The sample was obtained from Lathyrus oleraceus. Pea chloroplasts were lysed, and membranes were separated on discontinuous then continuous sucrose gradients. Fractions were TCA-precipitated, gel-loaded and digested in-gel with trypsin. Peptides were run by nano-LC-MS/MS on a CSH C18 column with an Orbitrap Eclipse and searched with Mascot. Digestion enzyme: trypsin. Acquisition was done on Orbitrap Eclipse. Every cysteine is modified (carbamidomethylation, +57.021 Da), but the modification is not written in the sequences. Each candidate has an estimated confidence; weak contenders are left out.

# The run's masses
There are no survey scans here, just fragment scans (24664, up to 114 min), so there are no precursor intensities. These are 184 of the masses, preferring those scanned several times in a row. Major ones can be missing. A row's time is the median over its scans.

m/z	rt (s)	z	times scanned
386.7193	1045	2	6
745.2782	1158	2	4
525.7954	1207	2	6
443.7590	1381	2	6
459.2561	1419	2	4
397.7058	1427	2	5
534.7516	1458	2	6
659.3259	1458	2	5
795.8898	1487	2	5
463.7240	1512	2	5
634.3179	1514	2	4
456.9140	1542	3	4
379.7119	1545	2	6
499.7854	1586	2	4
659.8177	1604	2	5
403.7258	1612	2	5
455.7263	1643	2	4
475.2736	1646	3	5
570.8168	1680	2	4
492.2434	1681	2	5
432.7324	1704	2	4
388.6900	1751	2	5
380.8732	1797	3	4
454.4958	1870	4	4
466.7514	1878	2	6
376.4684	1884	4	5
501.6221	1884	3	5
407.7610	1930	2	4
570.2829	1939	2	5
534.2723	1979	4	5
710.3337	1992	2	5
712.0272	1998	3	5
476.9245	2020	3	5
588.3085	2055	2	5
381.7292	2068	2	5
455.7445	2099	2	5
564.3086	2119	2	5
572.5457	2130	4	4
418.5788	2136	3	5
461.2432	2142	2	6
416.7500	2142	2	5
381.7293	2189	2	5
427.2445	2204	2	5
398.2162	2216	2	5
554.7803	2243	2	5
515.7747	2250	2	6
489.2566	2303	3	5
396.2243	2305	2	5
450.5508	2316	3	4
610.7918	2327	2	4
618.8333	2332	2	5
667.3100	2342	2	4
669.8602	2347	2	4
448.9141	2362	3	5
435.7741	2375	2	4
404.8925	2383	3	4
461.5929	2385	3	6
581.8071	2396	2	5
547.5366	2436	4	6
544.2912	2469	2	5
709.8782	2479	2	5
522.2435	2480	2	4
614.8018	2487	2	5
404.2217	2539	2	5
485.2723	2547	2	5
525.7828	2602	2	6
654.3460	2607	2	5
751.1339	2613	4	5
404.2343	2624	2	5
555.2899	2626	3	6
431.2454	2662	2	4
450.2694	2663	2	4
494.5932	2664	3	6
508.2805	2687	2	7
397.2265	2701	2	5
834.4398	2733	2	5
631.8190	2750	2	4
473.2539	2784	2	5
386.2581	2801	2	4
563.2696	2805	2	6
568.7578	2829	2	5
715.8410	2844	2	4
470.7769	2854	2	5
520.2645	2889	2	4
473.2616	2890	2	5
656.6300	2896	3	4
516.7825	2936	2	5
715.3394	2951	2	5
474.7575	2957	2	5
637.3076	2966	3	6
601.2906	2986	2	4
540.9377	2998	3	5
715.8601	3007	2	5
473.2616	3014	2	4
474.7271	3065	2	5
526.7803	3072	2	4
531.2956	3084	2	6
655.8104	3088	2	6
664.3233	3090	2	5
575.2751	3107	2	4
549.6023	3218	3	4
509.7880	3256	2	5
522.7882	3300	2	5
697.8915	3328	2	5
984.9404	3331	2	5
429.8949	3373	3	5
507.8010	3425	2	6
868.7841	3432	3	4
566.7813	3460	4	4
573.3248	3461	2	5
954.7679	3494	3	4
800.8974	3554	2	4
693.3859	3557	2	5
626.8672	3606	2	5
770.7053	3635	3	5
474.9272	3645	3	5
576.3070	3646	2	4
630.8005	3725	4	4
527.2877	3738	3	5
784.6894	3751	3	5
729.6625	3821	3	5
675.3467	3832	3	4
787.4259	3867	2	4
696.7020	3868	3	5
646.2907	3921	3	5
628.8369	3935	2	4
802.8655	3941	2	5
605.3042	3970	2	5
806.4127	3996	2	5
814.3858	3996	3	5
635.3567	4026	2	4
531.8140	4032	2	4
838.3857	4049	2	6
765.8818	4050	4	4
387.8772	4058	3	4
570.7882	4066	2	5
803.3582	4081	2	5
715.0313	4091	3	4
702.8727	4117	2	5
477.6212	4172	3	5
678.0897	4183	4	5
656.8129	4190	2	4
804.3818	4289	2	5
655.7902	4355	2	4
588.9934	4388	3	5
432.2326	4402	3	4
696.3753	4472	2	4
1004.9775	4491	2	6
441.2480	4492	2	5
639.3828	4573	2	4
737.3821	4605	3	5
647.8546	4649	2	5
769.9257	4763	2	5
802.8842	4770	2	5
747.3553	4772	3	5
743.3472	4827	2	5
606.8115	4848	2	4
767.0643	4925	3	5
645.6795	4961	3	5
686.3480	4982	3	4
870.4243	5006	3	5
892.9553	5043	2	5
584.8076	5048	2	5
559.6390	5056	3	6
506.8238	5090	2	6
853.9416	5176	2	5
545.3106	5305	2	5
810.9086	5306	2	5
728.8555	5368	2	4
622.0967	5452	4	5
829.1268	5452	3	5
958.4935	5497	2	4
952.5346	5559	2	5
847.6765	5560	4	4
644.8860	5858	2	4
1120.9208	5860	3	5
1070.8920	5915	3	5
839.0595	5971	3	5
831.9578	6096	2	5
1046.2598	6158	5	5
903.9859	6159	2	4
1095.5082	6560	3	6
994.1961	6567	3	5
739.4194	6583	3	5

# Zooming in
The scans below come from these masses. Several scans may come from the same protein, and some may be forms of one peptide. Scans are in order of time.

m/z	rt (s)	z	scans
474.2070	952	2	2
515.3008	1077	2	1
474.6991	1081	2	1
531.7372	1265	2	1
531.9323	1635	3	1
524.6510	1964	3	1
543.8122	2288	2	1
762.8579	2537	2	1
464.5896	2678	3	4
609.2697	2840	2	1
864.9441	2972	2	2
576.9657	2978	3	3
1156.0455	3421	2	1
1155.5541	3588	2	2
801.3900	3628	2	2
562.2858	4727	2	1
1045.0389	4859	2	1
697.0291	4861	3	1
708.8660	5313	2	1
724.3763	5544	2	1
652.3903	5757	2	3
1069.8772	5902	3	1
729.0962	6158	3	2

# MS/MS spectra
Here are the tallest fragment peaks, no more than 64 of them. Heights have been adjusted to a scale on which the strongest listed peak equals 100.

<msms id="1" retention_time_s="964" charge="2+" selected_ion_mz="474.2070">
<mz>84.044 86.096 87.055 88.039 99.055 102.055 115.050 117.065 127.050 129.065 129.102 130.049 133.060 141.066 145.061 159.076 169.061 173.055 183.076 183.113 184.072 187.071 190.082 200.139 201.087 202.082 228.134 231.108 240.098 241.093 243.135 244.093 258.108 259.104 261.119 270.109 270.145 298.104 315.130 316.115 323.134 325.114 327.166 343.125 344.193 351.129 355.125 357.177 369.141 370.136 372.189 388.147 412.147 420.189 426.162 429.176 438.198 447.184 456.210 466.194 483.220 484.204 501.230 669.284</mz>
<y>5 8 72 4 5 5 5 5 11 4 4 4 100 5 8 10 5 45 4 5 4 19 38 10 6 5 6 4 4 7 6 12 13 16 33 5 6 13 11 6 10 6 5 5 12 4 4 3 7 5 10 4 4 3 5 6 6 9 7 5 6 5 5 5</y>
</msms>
Candidate peptides:
1. GSNLEGEAGN (99%)
Assigned peaks:
84.044  immonium E-H2O
86.096  immonium L/I
87.055  immonium N
102.055  immonium E
115.050  y(1)-H2O
117.065  a(2)
127.050  b(2)-H2O
129.065  int(AG)
133.060  y(1)
145.061  b(2)
159.076  int(EG-CO)
169.061  int(EG-H2O)
173.055  y(2)-NH3
183.076  int(EA-H2O)
184.072  int(SN-H2O)
187.071  int(EG)
190.082  y(2)
200.139  int(NL-CO)
201.087  int(EA)
202.082  int(SN)
228.134  int(NL)
231.108  a(3)
240.098  int(GEA-H2O)
241.093  b(3)-H2O
243.135  int(LE)
244.093  y(3)-NH3
258.108  int(GEA)
259.104  b(3)
261.119  y(3)
298.104  int(EGE-H2O)
315.130  int(GEAG)
316.115  int(EGE)
344.193  a(4)
357.177  int(NLE)
372.189  b(4)
429.176  y(5)-H2O
447.184  y(5)
483.220  b(5)-H2O
484.204  b(5)-NH3
501.230  b(5)
669.284  b(7)-H2O

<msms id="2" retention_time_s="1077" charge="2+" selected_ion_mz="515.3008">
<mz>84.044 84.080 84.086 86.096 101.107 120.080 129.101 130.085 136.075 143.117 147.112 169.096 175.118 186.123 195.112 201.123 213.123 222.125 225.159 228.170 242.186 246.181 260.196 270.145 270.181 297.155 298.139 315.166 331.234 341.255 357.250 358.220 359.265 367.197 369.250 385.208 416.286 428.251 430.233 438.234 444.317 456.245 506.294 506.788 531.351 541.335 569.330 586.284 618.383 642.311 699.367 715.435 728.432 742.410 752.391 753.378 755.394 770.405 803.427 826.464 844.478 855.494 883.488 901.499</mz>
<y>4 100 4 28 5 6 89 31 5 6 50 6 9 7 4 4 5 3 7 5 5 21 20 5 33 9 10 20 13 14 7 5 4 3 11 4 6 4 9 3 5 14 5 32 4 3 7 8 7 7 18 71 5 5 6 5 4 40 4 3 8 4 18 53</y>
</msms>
Candidate peptides:
1. KGQ[+0.9840]PSSLALK (99%)
Assigned peaks:
84.080  immonium K-NH3
86.096  immonium L/I
101.107  a(1)
129.101  y(1)-H2O
130.085  y(1)-NH3
147.112  y(1)
169.096  b(2)-NH3
186.123  b(2)
201.123  int(SL)
242.186  y(2)-H2O
260.196  y(2)
297.155  b(3)-H2O
298.139  b(3)-NH3
315.166  b(3)
331.234  y(3)
358.220  y(7)++
385.208  int(PSSL)
444.317  y(4)
456.245  int(PSSLA)
506.294  precursor-H2O++
506.788  precursor-NH3++
531.351  y(5)
569.330  int(PSSLAL)
586.284  b(6)
618.383  y(6)
699.367  b(7)
715.435  y(7)
742.410  a(8)
752.391  b(8)-H2O
753.378  b(8)-NH3
770.405  b(8)
826.464  y(8)-H2O
844.478  y(8)
855.494  a(9)
883.488  b(9)
901.499  y(9)

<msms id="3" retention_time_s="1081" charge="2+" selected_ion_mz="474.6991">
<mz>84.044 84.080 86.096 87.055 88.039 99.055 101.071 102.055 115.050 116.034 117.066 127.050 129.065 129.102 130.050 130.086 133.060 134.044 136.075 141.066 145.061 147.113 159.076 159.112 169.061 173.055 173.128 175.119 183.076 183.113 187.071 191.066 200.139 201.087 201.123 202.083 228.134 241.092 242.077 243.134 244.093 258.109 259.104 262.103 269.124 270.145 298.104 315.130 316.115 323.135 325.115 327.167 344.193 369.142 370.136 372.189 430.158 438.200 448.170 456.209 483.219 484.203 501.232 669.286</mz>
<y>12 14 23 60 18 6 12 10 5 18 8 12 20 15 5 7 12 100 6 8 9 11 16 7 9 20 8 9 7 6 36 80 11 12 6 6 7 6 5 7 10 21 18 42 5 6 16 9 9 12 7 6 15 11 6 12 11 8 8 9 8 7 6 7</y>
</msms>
Relative to scan 1, this peptide measures about 0.98 Da heavier. The peaks in common include that scan's b(2), b(3), b(4) and b(5). Moved by the same mass: that scan's y(1) to 134.044, y(2) to 191.066, y(3) to 262.103, y(5) to 448.170.
Candidate peptides:
1. GSNLEGEAGN[+0.9840] (98%)
Assigned peaks:
84.044  immonium E-H2O
86.096  immonium L/I
87.055  immonium N
102.055  immonium E
116.034  y(1)-H2O
117.066  a(2)
127.050  b(2)-H2O
134.044  y(1)
145.061  b(2)
173.055  y(2)-H2O
191.066  y(2)
241.092  b(3)-H2O
242.077  b(3)-NH3
244.093  y(3)-H2O
258.109  int(GEA)
259.104  b(3)
262.103  y(3)
298.104  int(EGE-H2O)
315.130  int(GEAG)
316.115  int(EGE)
344.193  a(4)
372.189  b(4)
430.158  y(5)-H2O
448.170  y(5)
483.219  b(5)-H2O
484.203  b(5)-NH3
501.232  b(5)
669.286  b(7)-H2O

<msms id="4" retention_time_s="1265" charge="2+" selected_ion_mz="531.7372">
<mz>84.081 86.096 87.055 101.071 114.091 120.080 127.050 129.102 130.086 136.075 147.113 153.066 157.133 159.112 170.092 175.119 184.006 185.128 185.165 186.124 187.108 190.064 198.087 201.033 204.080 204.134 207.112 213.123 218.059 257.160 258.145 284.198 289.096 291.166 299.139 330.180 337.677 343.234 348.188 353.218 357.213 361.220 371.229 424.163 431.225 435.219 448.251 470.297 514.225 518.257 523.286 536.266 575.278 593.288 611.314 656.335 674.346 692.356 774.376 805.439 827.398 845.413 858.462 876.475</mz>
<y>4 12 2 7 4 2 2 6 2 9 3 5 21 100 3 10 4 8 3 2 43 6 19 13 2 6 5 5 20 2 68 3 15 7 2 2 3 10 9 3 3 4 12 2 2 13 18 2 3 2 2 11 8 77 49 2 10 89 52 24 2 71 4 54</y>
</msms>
Candidate peptides:
1. GCAYYSSVR (99%)
Assigned peaks:
136.075  immonium Y
175.119  y(1)
190.064  a(2)
218.059  b(2)
257.160  y(2)-NH3
289.096  b(3)
361.220  y(3)
431.225  y(4)-NH3
448.251  y(4)
611.314  y(5)
774.376  y(6)
827.398  y(7)-H2O
845.413  y(7)

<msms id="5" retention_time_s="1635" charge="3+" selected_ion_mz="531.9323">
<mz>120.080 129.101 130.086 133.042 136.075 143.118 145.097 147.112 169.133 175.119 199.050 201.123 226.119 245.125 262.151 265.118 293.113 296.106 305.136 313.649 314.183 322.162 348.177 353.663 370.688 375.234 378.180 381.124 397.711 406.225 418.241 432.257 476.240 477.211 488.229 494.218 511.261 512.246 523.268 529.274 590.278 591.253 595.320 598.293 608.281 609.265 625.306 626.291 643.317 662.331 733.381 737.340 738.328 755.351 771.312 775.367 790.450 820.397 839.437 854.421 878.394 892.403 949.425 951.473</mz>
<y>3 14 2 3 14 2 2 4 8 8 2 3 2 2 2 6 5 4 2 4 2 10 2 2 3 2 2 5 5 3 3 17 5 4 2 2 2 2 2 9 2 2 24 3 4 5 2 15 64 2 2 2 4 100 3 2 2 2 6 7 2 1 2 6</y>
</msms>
Candidate peptides:
1. KANSQNPVCYGLSR (99%)
Assigned peaks:
133.042  immonium C(cam)
136.075  immonium Y
175.119  y(1)
201.123  int(LS)
245.125  y(2)-NH3
262.151  y(2)
313.649  b(6)-NH3++
314.183  b(3)
322.162  b(6)++
370.688  b(7)++
375.234  y(3)
378.180  y(6)++
381.124  int(CYG)
432.257  y(4)
476.240  y(8)++
511.261  b(5)-H2O
512.246  b(5)-NH3
529.274  b(5)
595.320  y(5)
625.306  b(6)-H2O
626.291  b(6)-NH3
643.317  b(6)
737.340  y(6)-H2O
738.328  y(6)-NH3
755.351  y(6)
839.437  b(8)
854.421  y(7)
951.473  y(8)

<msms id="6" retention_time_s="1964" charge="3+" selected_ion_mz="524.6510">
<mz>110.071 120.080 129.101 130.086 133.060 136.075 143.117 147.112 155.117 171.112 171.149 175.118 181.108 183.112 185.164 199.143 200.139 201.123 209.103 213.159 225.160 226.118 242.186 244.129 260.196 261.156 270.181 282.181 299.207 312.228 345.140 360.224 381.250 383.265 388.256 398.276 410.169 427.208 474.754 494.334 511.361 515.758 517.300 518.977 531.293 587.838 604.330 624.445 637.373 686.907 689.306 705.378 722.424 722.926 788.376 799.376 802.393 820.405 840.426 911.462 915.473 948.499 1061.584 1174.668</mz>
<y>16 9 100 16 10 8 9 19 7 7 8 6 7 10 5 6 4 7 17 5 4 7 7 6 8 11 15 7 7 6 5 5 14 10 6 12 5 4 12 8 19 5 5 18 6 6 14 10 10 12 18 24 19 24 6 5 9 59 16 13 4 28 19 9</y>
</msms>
Candidate peptides:
1. KAVVILKDTSEQLK (99%)
Assigned peaks:
129.101  y(1)-H2O
130.086  y(1)-NH3
143.117  int(AV-CO)
147.112  y(1)
171.112  int(AV)
171.149  int(VV-CO)
183.112  b(2)-NH3
185.164  int(VI-CO)
199.143  int(VV)
200.139  b(2)
213.159  int(VI)
242.186  y(2)-H2O
244.129  int(KD)
260.196  y(2)
270.181  int(AVV)
282.181  b(3)-NH3
299.207  b(3)
312.228  int(VVI)
345.140  int(SEQ)
381.250  b(4)-NH3
383.265  int(AVVI)
388.256  y(3)
398.276  b(4)
474.754  y(8)++
494.334  b(5)-NH3
511.361  b(5)
517.300  y(4)
518.977  precursor-NH3+++
531.293  y(9)++
587.838  y(10)++
604.330  y(5)
624.445  b(6)
637.373  y(11)++
686.907  y(12)++
705.378  y(6)
722.424  y(13)++
722.926  y(13)++ iso1
802.393  y(7)-H2O
820.405  y(7)
948.499  y(8)
1061.584  y(9)
1174.668  y(10)
Likely interfering peptide: HAAFFDVNK/2 at m/z 524.76, with b(2) 209.103, y(2) 261.156, y(3) 360.224, b(4) 427.208, b(6) 689.306, b(7) 788.376, y(7) 840.426, y(8) 911.462

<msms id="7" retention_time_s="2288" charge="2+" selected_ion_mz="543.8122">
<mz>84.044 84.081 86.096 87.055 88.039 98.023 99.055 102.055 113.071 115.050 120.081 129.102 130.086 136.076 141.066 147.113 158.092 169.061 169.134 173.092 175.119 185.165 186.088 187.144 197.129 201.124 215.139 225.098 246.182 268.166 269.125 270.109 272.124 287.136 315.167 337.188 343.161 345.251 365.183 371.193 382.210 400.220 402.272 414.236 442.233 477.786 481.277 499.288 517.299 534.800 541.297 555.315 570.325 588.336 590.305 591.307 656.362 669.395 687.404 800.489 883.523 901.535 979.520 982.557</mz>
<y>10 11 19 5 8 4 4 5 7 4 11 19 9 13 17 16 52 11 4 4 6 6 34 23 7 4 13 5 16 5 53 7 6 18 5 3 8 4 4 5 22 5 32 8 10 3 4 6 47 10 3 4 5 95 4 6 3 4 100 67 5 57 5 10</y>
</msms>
Candidate peptides:
1. NATLVAN[+0.9840]GVVK (99%)
Assigned peaks:
84.081  immonium K-NH3
86.096  immonium L/I
87.055  a(1)
129.102  y(1)-H2O
130.086  y(1)-NH3
147.113  y(1)
158.092  a(2)
169.061  b(2)-NH3
173.092  int(AT)
186.088  b(2)
187.144  int(TL-CO)
197.129  int(TL-H2O)
215.139  int(TL)
246.182  y(2)
269.125  b(3)-H2O
270.109  b(3)-NH3
272.124  int(N[+0.9840]GV)
287.136  b(3)
343.161  int(VAN[+0.9840]G)
345.251  y(3)
371.193  int(N[+0.9840]GVV)
382.210  b(4)-H2O
400.220  b(4)
402.272  y(4)
477.786  y(10)-H2O++
481.277  b(5)-H2O
499.288  b(5)
517.299  y(5)
570.325  b(6)
588.336  y(6)
687.404  y(7)
800.489  y(8)
883.523  y(9)-H2O
901.535  y(9)

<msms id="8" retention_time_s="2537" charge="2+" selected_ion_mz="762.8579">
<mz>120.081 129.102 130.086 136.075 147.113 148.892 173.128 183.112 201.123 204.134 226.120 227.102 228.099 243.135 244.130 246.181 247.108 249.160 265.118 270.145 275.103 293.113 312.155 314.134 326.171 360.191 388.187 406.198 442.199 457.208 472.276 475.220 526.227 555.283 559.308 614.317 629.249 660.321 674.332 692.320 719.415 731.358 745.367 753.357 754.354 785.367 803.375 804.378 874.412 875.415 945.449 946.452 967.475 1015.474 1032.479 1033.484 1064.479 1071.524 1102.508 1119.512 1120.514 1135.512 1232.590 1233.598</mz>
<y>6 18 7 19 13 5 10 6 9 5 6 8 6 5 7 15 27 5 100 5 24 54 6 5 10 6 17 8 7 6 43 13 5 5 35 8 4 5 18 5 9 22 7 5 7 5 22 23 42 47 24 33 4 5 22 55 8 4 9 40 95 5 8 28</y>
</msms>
Candidate peptides:
1. EYLSSAAEN[+0.9840]SPEVK (99%)
Assigned peaks:
129.102  y(1)-H2O
130.086  y(1)-NH3
136.075  immonium Y
147.113  y(1)
173.128  int(LS-CO)
183.112  int(LS-H2O)
201.123  int(LS)
227.102  int(PE)
246.181  y(2)
265.118  a(2)
275.103  b(2)-H2O
293.113  b(2)
314.134  int(SPE)
326.171  int(PEV)
388.187  b(3)-H2O
406.198  b(3)
472.276  y(4)
475.220  b(4)-H2O
559.308  y(5)
674.332  y(6)
785.367  y(7)-H2O
803.375  y(7)
874.412  y(8)
945.449  y(9)
1032.479  y(10)
1119.512  y(11)
1232.590  y(12)

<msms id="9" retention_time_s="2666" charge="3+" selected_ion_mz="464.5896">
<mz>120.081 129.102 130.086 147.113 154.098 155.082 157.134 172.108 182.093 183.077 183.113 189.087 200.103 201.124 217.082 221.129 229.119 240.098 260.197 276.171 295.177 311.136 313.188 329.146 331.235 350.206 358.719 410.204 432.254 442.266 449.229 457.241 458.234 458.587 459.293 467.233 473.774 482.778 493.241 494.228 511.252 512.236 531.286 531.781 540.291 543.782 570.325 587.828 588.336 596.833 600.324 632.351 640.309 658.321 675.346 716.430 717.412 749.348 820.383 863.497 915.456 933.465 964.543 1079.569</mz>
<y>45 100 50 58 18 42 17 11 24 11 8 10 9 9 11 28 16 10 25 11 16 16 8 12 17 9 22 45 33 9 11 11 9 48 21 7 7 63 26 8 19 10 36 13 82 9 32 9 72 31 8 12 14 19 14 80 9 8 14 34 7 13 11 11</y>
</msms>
Candidate peptides:
1. QALDTFKEQALK (99%)
Assigned peaks:
120.081  immonium F
129.102  y(1)-H2O
130.086  y(1)-NH3
147.113  y(1)
172.108  a(2)
182.093  b(2)-H2O
183.077  b(2)-NH3
189.087  int(DT-CO)
200.103  b(2)
201.124  int(LD-CO)
217.082  int(DT)
229.119  int(LD)
260.197  y(2)
276.171  int(FK)
295.177  b(3)-H2O
311.136  int(EQA-H2O)
313.188  b(3)
329.146  int(EQA)
331.235  y(3)
350.206  y(6)-NH3++
358.719  y(6)++
410.204  b(4)-H2O
432.254  y(7)++
442.266  y(4)-NH3
457.241  int(KEQA)
458.234  b(8)-H2O++
458.587  precursor-H2O+++
459.293  y(4)
473.774  y(8)-H2O++
482.778  y(8)++
511.252  b(5)-H2O
512.236  b(5)-NH3
531.286  y(9)-H2O++
531.781  y(9)-NH3++
540.291  y(9)++
570.325  y(5)-H2O
587.828  y(10)-H2O++
588.336  y(5)
596.833  y(10)++
632.351  y(11)++
658.321  b(6)-H2O
716.430  y(6)
863.497  y(7)
915.456  b(8)-H2O
933.465  b(8)
964.543  y(8)
1079.569  y(9)

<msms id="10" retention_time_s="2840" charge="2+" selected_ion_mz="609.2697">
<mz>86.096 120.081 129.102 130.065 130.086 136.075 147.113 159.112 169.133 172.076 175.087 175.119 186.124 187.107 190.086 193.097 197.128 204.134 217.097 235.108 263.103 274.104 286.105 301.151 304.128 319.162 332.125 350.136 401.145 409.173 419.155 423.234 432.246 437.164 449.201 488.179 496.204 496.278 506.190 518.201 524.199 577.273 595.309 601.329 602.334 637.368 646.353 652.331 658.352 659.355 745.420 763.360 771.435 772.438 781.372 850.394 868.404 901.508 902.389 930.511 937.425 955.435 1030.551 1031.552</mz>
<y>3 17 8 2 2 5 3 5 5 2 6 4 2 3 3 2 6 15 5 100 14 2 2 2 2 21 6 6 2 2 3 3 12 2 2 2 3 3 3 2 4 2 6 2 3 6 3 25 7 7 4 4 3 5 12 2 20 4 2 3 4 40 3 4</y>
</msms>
Candidate peptides:
1. DFSSEGYIDGK (99%)
Assigned peaks:
86.096  immonium L/I
120.081  immonium F
129.102  y(1)-H2O
130.086  y(1)-NH3
136.075  immonium Y
147.113  y(1)
186.124  y(2)-H2O
187.107  y(2)-NH3
204.134  y(2)
235.108  a(2)
263.103  b(2)
274.104  int(SEG)
301.151  y(3)-H2O
319.162  y(3)
332.125  b(3)-H2O
350.136  b(3)
409.173  a(4)
419.155  b(4)-H2O
432.246  y(4)
437.164  b(4)
449.201  int(GYID)
595.309  y(5)
652.331  y(6)
763.360  y(7)-H2O
781.372  y(7)
850.394  y(8)-H2O
868.404  y(8)
937.425  y(9)-H2O
955.435  y(9)

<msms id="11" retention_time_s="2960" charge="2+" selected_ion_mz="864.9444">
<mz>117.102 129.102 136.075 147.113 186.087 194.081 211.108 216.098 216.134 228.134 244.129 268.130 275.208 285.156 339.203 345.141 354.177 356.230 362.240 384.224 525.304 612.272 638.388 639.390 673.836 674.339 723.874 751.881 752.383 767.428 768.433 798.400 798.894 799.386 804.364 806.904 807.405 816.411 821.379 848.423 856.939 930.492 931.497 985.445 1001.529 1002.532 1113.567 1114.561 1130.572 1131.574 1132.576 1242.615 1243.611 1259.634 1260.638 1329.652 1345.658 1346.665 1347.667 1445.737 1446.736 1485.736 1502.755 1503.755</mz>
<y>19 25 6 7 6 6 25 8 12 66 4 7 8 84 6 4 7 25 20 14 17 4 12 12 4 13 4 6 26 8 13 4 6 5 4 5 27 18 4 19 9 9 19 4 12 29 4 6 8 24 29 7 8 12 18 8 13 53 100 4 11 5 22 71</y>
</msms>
Candidate peptides:
1. VQGVSQEAYELYSKK (99%)
Assigned peaks:
129.102  y(1)-H2O
136.075  immonium Y
147.113  y(1)
211.108  b(2)-NH3
228.134  b(2)
244.129  int(GVS)
268.130  b(3)-NH3
275.208  y(2)
285.156  b(3)
345.141  int(SQE)
356.230  a(4)
362.240  y(3)
384.224  b(4)
525.304  y(4)
638.388  y(5)
767.428  y(6)
930.492  y(7)
1001.529  y(8)
1130.572  y(9)
1345.658  y(11)

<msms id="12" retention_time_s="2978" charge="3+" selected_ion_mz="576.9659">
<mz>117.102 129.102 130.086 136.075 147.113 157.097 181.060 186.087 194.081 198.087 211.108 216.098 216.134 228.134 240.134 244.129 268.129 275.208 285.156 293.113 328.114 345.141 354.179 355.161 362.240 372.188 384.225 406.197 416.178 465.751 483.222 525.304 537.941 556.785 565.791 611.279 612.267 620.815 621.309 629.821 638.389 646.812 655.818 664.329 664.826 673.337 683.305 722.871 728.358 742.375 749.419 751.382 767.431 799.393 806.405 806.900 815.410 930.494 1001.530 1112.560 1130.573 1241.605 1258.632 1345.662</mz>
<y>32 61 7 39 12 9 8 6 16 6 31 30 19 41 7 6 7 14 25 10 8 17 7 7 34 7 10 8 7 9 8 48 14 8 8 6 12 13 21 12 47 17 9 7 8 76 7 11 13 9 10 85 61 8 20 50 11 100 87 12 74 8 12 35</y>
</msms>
The same neutral mass as scan 11, at another charge and at about the same time. Shared peaks include scan 11's y(3), y(4), y(5), y(6), y(7), y(8), y(9) and y(11).
Candidate peptides:
1. VQGVSQEAYELYSKK (99%)
Assigned peaks:
129.102  y(1)-H2O
130.086  y(1)-NH3
136.075  immonium Y
147.113  y(1)
157.097  int(GV)
186.087  int(QG)
198.087  int(SQ-H2O)
211.108  b(2)-NH3
216.098  int(SQ)
216.134  int(SK)
228.134  b(2)
244.129  int(GVS)
268.129  b(3)-NH3
275.208  y(2)
285.156  b(3)
293.113  int(YE)
345.141  int(SQE)
362.240  y(3)
372.188  int(QGVS)
384.225  b(4)
406.197  int(YEL)
416.178  int(SQEA)
465.751  y(7)++
525.304  y(4)
556.785  y(9)-H2O++
565.791  y(9)++
620.815  y(10)-H2O++
621.309  y(10)-NH3++
629.821  y(10)++
638.389  y(5)
664.329  y(11)-H2O++
664.826  y(11)-NH3++
673.337  y(11)++
722.871  y(12)++
728.358  b(7)
742.375  y(13)-H2O++
749.419  y(6)-H2O
751.382  y(13)++
767.431  y(6)
799.393  b(8)
806.405  y(14)-H2O++
806.900  y(14)-NH3++
815.410  y(14)++
930.494  y(7)
1001.530  y(8)
1112.560  y(9)-H2O
1130.573  y(9)
1241.605  y(10)-NH3
1258.632  y(10)
1345.662  y(11)

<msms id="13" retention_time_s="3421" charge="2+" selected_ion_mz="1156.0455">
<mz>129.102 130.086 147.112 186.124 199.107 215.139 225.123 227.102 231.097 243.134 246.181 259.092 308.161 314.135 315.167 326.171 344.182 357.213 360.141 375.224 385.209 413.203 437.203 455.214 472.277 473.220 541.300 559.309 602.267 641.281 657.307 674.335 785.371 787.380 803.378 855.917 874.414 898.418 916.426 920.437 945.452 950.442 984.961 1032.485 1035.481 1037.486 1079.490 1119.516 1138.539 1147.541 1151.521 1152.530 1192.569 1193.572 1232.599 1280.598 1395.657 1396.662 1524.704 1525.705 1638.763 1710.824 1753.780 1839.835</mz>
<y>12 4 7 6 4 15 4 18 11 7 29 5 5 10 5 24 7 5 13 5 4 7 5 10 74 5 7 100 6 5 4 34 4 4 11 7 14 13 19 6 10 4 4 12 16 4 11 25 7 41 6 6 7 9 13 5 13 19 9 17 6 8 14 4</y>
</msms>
Relative to scan 8, the neutral mass is about 786.38 Da heavier. The peaks in common include that scan's y(5), y(6), y(7), y(8), y(9), y(10), y(11) and y(12). Moved by the same mass: that scan's b(2) to 1079.490 (b(9) here), b(3) to 1192.569 (b(10) here).
Candidate peptides:
1. EITEEGKEYLSSAAEN[+0.9840]SPEVK (99%)
Assigned peaks:
129.102  y(1)-H2O
130.086  y(1)-NH3
147.112  y(1)
186.124  int(GK)
199.107  int(PE-CO)
215.139  a(2)
225.123  b(2)-H2O
227.102  int(PE)
231.097  int(TE)
243.134  b(2)
246.181  y(2)
259.092  int(EE)
314.135  int(SPE)
315.167  int(EGK)
326.171  b(3)-H2O
344.182  b(3)
357.213  y(3)-H2O
360.141  int(TEE)
375.224  y(3)
413.203  int(SPEV)
455.214  b(4)-H2O
472.277  y(4)
473.220  b(4)
541.300  y(5)-H2O
559.309  y(5)
602.267  b(5)
641.281  b(6)-H2O
657.307  y(6)-NH3
674.335  y(6)
785.371  y(7)-H2O
787.380  b(7)
803.378  y(7)
874.414  y(8)
898.418  b(8)-H2O
916.426  b(8)
945.452  y(9)
1032.485  y(10)
1079.490  b(9)
1119.516  y(11)
1147.541  precursor-NH3++
1192.569  b(10)
1193.572  b(10) iso1
1232.599  y(12)
1395.657  y(13)
1396.662  y(13) iso1
1524.704  y(14)

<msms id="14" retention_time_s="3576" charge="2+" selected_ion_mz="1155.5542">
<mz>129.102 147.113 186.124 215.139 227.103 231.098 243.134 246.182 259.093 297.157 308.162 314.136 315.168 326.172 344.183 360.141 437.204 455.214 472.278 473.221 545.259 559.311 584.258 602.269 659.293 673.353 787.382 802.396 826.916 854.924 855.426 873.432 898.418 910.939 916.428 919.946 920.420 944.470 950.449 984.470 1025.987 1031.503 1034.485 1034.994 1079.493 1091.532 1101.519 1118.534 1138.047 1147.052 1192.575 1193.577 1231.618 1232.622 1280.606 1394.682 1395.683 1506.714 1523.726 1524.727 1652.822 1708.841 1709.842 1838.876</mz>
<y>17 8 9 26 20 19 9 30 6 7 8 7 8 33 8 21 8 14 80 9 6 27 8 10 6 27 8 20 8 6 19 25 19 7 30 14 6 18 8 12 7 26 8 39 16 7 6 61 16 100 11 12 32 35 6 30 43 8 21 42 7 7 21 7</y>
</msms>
Against scan 13, the neutral mass is about 0.98 Da lighter. The peaks in common include scan 13's b(7), b(8), b(9), b(10), y(1), y(2), y(4) and y(5). Shifted by that mass: scan 13's y(6) to 673.353, y(7) to 802.396, y(8) to 873.432, y(9) to 944.470, y(10) to 1031.503.
Candidate peptides:
1. EITEEGKEYLSSAAENSPEVK (99%)
Assigned peaks:
129.102  y(1)-H2O
147.113  y(1)
186.124  int(GK)
215.139  a(2)
227.103  int(PE)
231.098  int(TE)
243.134  b(2)
246.182  y(2)
259.093  int(EE)
297.157  int(EGK-H2O)
314.136  int(SPE)
315.168  int(EGK)
326.172  b(3)-H2O
344.183  b(3)
360.141  int(TEE)
455.214  b(4)-H2O
472.278  y(4)
473.221  b(4)
559.311  y(5)
584.258  b(5)-H2O
602.269  b(5)
659.293  b(6)
673.353  y(6)
787.382  b(7)
802.396  y(7)
854.924  y(16)++
855.426  y(8)-H2O
873.432  y(8)
898.418  b(8)-H2O
910.939  y(17)-NH3++
916.428  b(8)
944.470  y(9)
1025.987  y(19)-NH3++
1031.503  y(10)
1034.485  y(19)++
1079.493  b(9)
1118.534  y(11)
1147.052  precursor-NH3++
1192.575  b(10)
1193.577  b(10) iso1
1231.618  y(12)
1232.622  y(12) iso1
1394.682  y(13)
1395.683  y(13) iso1
1523.726  y(14)
1708.841  y(16)

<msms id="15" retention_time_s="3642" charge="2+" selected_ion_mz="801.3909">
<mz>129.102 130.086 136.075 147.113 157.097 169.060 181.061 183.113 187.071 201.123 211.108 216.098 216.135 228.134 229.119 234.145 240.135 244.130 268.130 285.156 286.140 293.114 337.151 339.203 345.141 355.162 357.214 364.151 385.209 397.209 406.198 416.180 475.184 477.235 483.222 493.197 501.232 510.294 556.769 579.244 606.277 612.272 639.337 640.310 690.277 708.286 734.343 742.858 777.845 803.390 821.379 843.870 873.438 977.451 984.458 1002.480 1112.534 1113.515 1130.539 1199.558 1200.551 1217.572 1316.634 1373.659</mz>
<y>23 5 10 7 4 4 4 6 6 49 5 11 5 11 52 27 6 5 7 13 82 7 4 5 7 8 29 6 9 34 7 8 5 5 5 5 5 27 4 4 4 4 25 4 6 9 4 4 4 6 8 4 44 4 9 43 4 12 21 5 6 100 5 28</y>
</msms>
Candidate peptides:
1. VQ[+0.9840]GVSQEAYELYSK (98%)
Assigned peaks:
129.102  y(1)-H2O
130.086  y(1)-NH3
136.075  immonium Y
147.113  y(1)
157.097  int(GV)
187.071  int(Q[+0.9840]G)
201.123  a(2)
211.108  b(2)-H2O
216.098  int(SQ)
216.135  y(2)-H2O
229.119  b(2)
234.145  y(2)
244.130  int(GVS)
268.130  b(3)-H2O
286.140  b(3)
293.114  int(YE)
345.141  int(SQE)
357.214  a(4)
364.151  int(EAY)
385.209  b(4)
397.209  y(3)
406.198  int(YEL)
416.180  int(SQEA)
477.235  int(AYEL)
493.197  int(EAYE)
510.294  y(4)
556.769  y(9)-H2O++
639.337  y(5)
873.438  y(7)
1002.480  y(8)
1112.534  y(9)-H2O
1113.515  y(9)-NH3
1130.539  y(9)
1199.558  y(10)-H2O
1200.551  y(10)-NH3
1217.572  y(10)
1316.634  y(11)
1373.659  y(12)

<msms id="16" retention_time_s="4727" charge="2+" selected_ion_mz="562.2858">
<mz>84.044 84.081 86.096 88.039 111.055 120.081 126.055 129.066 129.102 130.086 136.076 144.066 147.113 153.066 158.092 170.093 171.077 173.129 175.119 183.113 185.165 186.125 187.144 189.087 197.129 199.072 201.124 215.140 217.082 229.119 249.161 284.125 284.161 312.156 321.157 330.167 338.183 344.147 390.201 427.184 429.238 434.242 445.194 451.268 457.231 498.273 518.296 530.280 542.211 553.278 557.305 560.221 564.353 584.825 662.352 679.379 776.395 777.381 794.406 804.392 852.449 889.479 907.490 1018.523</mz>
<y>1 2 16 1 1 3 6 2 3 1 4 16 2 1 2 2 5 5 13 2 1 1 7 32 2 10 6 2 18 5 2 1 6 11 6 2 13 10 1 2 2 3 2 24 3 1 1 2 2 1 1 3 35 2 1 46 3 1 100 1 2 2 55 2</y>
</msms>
Candidate peptides:
1. DTLDDILYR (99%)
Assigned peaks:
86.096  immonium L/I
88.039  a(1)
136.076  immonium Y
158.092  y(1)-NH3
175.119  y(1)
187.144  int(TL-CO)
189.087  a(2)
197.129  int(TL-H2O)
199.072  b(2)-H2O
201.124  int(LD-CO)
215.140  int(TL)
217.082  b(2)
229.119  int(LD)
312.156  b(3)-H2O
321.157  y(2)-NH3
330.167  b(3)
338.183  y(2)
344.147  int(LDD)
427.184  b(4)-H2O
434.242  y(3)-NH3
445.194  b(4)
451.268  y(3)
457.231  int(LDDI)
542.211  b(5)-H2O
553.278  precursor-H2O++
560.221  b(5)
564.353  y(4)
662.352  y(5)-NH3
679.379  y(5)
776.395  y(6)-H2O
777.381  y(6)-NH3
794.406  y(6)
889.479  y(7)-H2O
907.490  y(7)

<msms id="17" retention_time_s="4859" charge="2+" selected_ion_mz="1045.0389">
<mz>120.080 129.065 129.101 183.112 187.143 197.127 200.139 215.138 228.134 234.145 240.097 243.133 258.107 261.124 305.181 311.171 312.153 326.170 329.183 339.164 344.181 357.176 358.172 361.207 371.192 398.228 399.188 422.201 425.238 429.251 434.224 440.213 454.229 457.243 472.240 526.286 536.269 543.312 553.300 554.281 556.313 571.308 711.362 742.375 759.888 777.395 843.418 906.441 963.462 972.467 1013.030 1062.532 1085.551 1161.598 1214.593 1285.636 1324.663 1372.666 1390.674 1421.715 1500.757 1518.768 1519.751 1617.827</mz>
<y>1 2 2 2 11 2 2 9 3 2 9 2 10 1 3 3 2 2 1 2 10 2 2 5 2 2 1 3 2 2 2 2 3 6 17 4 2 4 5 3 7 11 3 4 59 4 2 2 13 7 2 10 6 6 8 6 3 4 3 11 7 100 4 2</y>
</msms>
Candidate peptides:
1. TLEQVPPYVVGETELEASK (99%)
Assigned peaks:
129.101  y(1)-H2O
187.143  a(2)
197.127  b(2)-H2O
200.139  int(QV-CO)
215.138  b(2)
228.134  int(QV)
234.145  y(2)
240.097  int(EQ-H2O)
243.133  int(LE)
258.107  int(EQ)
261.124  int(PY)
305.181  y(3)
326.170  b(3)-H2O
339.164  int(EQV-H2O)
344.181  b(3)
357.176  int(EQV)
371.192  int(LEQ)
434.224  y(4)
454.229  b(4)-H2O
457.243  int(VPPY)
472.240  b(4)
543.312  a(5)
553.300  b(5)-H2O
554.281  b(5)-NH3
556.313  int(PPYVV)
571.308  b(5)
711.362  y(13)++
759.888  y(14)++
777.395  y(7)
906.441  y(8)
963.462  y(9)
1062.532  y(10)
1161.598  y(11)
1324.663  y(12)
1421.715  y(13)
1500.757  y(14)-H2O
1518.768  y(14)
1617.827  y(15)

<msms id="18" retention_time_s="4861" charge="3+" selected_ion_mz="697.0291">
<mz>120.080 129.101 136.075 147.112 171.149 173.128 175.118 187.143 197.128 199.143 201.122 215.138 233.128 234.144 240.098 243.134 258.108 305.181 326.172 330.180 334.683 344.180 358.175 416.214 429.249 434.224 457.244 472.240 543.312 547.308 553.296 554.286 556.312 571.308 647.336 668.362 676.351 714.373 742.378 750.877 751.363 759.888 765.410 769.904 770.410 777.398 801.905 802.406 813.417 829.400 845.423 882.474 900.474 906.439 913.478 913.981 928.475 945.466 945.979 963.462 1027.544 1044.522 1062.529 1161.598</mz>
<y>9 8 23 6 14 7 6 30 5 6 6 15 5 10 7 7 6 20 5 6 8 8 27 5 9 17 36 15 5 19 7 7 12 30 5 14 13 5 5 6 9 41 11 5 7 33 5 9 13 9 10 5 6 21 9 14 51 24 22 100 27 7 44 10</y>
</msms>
The same neutral mass as scan 17, in a different charge state and at about the same time. Recurring here: that scan's y(3), y(4), y(7), y(8), y(9), y(10), y(11) and y(14)++.
Candidate peptides:
1. TLEQVPPYVVGETELEASK (99%)
Assigned peaks:
129.101  y(1)-H2O
136.075  immonium Y
147.112  y(1)
171.149  int(VV-CO)
187.143  a(2)
197.128  b(2)-H2O
199.143  int(VV)
215.138  b(2)
234.144  y(2)
240.098  int(EQ-H2O)
243.134  int(LE)
258.108  int(EQ)
305.181  y(3)
326.172  b(3)-H2O
344.180  b(3)
358.175  int(PPY)
416.214  y(4)-H2O
434.224  y(4)
457.244  int(VPPY)
472.240  b(4)
543.312  a(5)
547.308  y(5)
553.296  b(5)-H2O
554.286  b(5)-NH3
556.312  int(PPYVV)
571.308  b(5)
668.362  b(6)
676.351  y(6)
750.877  y(14)-H2O++
759.888  y(14)++
765.410  b(7)
777.398  y(7)
906.439  y(8)
928.475  b(8)
963.462  y(9)
1027.544  b(9)
1044.522  y(10)-H2O
1062.529  y(10)
1161.598  y(11)

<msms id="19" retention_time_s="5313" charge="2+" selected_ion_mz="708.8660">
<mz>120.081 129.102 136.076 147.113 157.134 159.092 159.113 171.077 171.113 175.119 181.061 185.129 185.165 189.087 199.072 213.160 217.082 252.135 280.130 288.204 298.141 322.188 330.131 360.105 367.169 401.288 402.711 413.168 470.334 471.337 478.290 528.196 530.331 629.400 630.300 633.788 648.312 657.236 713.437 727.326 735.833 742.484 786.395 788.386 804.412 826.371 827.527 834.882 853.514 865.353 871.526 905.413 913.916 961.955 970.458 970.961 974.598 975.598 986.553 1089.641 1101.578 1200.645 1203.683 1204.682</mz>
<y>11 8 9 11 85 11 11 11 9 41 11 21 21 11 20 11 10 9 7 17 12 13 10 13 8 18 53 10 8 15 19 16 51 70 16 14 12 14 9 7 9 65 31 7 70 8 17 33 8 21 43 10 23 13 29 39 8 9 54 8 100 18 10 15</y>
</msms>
Candidate peptides:
1. ESVDDELVEIIR (99%)
Assigned peaks:
175.119  y(1)
185.165  int(LV-CO)
189.087  a(2)
199.072  b(2)-H2O
213.160  int(LV)
217.082  b(2)
288.204  y(2)
298.141  b(3)-H2O
330.131  int(VDD)
360.105  int(DDE)
401.288  y(3)
413.168  b(4)-H2O
528.196  b(5)-H2O
530.331  y(4)
629.400  y(5)
657.236  b(6)-H2O
742.484  y(6)
853.514  y(7)-H2O
871.526  y(7)
986.553  y(8)
1101.578  y(9)
1200.645  y(10)

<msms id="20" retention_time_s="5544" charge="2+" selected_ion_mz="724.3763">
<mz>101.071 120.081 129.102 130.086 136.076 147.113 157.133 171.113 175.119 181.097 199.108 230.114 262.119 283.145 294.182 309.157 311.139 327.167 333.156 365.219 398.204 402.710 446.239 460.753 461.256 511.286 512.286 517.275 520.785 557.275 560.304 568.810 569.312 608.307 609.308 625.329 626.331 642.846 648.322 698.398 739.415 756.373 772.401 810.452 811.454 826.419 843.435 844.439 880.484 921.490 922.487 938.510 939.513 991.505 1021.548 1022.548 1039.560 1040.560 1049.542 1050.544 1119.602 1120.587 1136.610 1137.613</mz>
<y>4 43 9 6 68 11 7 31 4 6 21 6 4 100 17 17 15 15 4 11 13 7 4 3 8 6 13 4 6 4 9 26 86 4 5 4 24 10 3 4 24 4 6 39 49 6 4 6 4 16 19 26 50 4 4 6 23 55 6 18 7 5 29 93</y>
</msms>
Candidate peptides: none found

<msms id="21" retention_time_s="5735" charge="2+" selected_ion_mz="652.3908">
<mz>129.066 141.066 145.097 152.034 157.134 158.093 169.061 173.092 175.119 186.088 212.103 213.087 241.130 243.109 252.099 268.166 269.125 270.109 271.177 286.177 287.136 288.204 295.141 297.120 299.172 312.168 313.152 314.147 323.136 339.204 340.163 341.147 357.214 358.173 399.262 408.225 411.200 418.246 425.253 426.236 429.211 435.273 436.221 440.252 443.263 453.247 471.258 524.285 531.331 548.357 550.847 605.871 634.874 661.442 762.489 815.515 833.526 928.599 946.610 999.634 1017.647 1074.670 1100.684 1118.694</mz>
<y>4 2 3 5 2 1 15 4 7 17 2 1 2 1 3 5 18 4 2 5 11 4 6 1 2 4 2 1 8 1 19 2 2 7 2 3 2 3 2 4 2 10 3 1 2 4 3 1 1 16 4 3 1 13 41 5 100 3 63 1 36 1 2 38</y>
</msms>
Candidate peptides:
1. GQTAIATILFLR (99%)
Assigned peaks:
145.097  int(TA-CO)
158.093  a(2)
169.061  b(2)-NH3
173.092  int(TA)
175.119  y(1)
186.088  b(2)
268.166  int(TAI-H2O)
269.125  b(3)-H2O
270.109  b(3)-NH3
271.177  y(2)-NH3
286.177  int(TAI)
287.136  b(3)
288.204  y(2)
340.163  b(4)-H2O
341.147  b(4)-NH3
357.214  int(TAIA)
358.173  b(4)
399.262  int(IATI)
418.246  y(3)-NH3
435.273  y(3)
443.263  a(5)
453.247  b(5)-H2O
471.258  b(5)
524.285  b(6)-H2O
531.331  y(4)-NH3
548.357  y(4)
550.847  y(10)-H2O++
661.442  y(5)
762.489  y(6)
815.515  y(7)-H2O
833.526  y(7)
928.599  y(8)-H2O
946.610  y(8)
999.634  y(9)-H2O
1017.647  y(9)
1100.684  y(10)-H2O
1118.694  y(10)

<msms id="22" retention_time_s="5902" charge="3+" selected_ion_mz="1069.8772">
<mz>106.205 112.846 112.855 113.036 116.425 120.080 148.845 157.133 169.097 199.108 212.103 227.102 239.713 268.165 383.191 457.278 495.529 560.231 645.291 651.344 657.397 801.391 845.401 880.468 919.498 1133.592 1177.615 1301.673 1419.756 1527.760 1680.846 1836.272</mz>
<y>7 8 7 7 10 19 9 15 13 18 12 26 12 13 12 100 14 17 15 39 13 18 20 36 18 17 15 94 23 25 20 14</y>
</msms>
Candidate peptides:
1. AITTGWLHPSINQFNPEPAVDFDTVPNVK (90%)
Assigned peaks:
120.080  immonium F
157.133  a(2)
169.097  int(PA)
199.108  int(PE-CO)
212.103  int(NP)
227.102  int(PE)
268.165  b(3)-H2O
383.191  int(PAVD)
457.278  y(4)
645.291  int(PAVDFD)
651.344  y(12)++
657.397  y(6)
880.468  b(8)
919.498  y(8)
1133.592  y(10)
1177.615  b(11)
1301.673  y(12)
1419.756  b(13)
1527.760  y(14)
1680.846  b(15)

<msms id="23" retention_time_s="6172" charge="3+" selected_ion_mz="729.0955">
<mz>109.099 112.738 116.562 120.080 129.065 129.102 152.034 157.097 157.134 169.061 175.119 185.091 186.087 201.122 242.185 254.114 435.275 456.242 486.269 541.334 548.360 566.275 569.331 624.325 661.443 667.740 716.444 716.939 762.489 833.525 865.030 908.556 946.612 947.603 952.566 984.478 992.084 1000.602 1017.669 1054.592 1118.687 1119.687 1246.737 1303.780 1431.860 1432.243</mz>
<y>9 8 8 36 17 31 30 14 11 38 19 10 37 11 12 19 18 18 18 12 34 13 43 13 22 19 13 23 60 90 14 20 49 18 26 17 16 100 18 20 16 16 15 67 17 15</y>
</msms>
Compared with scan 21, the neutral mass is about 881.50 Da heavier. Recurring here: that scan's y(1), y(3), y(4), y(5), y(6), y(7), y(8) and y(10).
Candidate peptides:
1. GQPSSLALKGQTAIATILFLR (99%)
Assigned peaks:
120.080  immonium F
157.097  int(PS-CO)
169.061  b(2)-NH3
175.119  y(1)
185.091  int(PS)
186.087  b(2)
201.122  int(SL)
242.185  int(LK)
435.275  y(3)
456.242  int(PSSLA)
548.360  y(4)
569.331  int(PSSLAL)
661.443  y(5)
716.444  y(13)++
762.489  y(6)
833.525  y(7)
865.030  y(16)++
908.556  y(17)++
946.612  y(8)
992.084  y(19)-NH3++
1000.602  y(19)++
1118.687  y(10)
1119.687  y(10) iso1
1246.737  y(11)
1303.780  y(12)
1431.860  y(13)

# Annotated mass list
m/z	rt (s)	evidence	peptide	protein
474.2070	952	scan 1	GSNLEGEAGN	Protein FATTY ACID EXPORT 3, chloroplastic (A0A9D4XY60)
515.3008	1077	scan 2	KGQ[+0.9840]PSSLALK	Protein FATTY ACID EXPORT 3, chloroplastic (A0A9D4XY60)
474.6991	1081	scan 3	GSNLEGEAGN[+0.9840]	Protein FATTY ACID EXPORT 3, chloroplastic (A0A9D4XY60)
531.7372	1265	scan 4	GCAYYSSVR	DUF8204 domain-containing protein (A0A9D5A318)
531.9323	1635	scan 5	KANSQNPVCYGLSR	DUF8204 domain-containing protein (A0A9D5A318)
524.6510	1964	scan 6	KAVVILKDTSEQLK	Protein FATTY ACID EXPORT 3, chloroplastic (A0A9D4XY60)
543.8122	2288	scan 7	NATLVAN[+0.9840]GVVK	DUF8204 domain-containing protein (A0A9D5A318)
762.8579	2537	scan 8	EYLSSAAEN[+0.9840]SPEVK	Protein FATTY ACID EXPORT 3, chloroplastic (A0A9D4XY60)
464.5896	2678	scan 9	QALDTFKEQALK	Protein FATTY ACID EXPORT 3, chloroplastic (A0A9D4XY60)
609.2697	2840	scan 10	DFSSEGYIDGK	3-oxoacyl-[acyl-carrier-protein] synthase I, chloroplastic (A0A9D4VL38)
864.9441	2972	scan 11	VQGVSQEAYELYSKK	Protein FATTY ACID EXPORT 3, chloroplastic (A0A9D4XY60)
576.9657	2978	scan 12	VQGVSQEAYELYSKK	Protein FATTY ACID EXPORT 3, chloroplastic (A0A9D4XY60)
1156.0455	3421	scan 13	EITEEGKEYLSSAAEN[+0.9840]SPEVK	Protein FATTY ACID EXPORT 3, chloroplastic (A0A9D4XY60)
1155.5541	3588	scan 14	EITEEGKEYLSSAAENSPEVK	Protein FATTY ACID EXPORT 3, chloroplastic (A0A9D4XY60)
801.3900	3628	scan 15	VQ[+0.9840]GVSQEAYELYSK	Protein FATTY ACID EXPORT 3, chloroplastic (A0A9D4XY60)
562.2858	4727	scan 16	DTLDDILYR	DUF8204 domain-containing protein (A0A9D5A318)
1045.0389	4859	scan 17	TLEQVPPYVVGETELEASK	DUF8204 domain-containing protein (A0A9D5A318)
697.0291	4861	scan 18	TLEQVPPYVVGETELEASK	DUF8204 domain-containing protein (A0A9D5A318)
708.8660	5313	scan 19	ESVDDELVEIIR	AB hydrolase-1 domain-containing protein (A0A9D4WA28)
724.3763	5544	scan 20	unknown	-
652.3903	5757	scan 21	GQTAIATILFLR	Protein FATTY ACID EXPORT 3, chloroplastic (A0A9D4XY60)
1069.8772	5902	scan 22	AITTGWLHPSINQFNPEPAVDFDTVPNVK	3-oxoacyl-[acyl-carrier-protein] synthase I, chloroplastic (A0A9D4VL38)
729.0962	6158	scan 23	GQPSSLALKGQTAIATILFLR	Protein FATTY ACID EXPORT 3, chloroplastic (A0A9D4XY60)

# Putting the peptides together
- Scans 1, 2, 3, 6, 8, 9, 11, 12, 13, 14, 15, 21 and 23: 10 peptides of Protein FATTY ACID EXPORT 3, chloroplastic (KIW84_033921, A0A9D4XY60). These scans cover residues 93-132, 148-168, 240-261 and 298-307 of its 307 residues.
- Scans 4, 5, 7, 16, 17 and 18: 5 peptides of DUF8204 domain-containing protein (KIW84_076181, A0A9D5A318). These scans cover residues 49-90, 184-194 and 205-213 of its 216 residues.
- Scans 10 and 22: 2 peptides of 3-oxoacyl-[acyl-carrier-protein] synthase I, chloroplastic (KIW84_072307, A0A9D4VL38). These scans cover residues 129-139 and 432-460 of its 489 residues.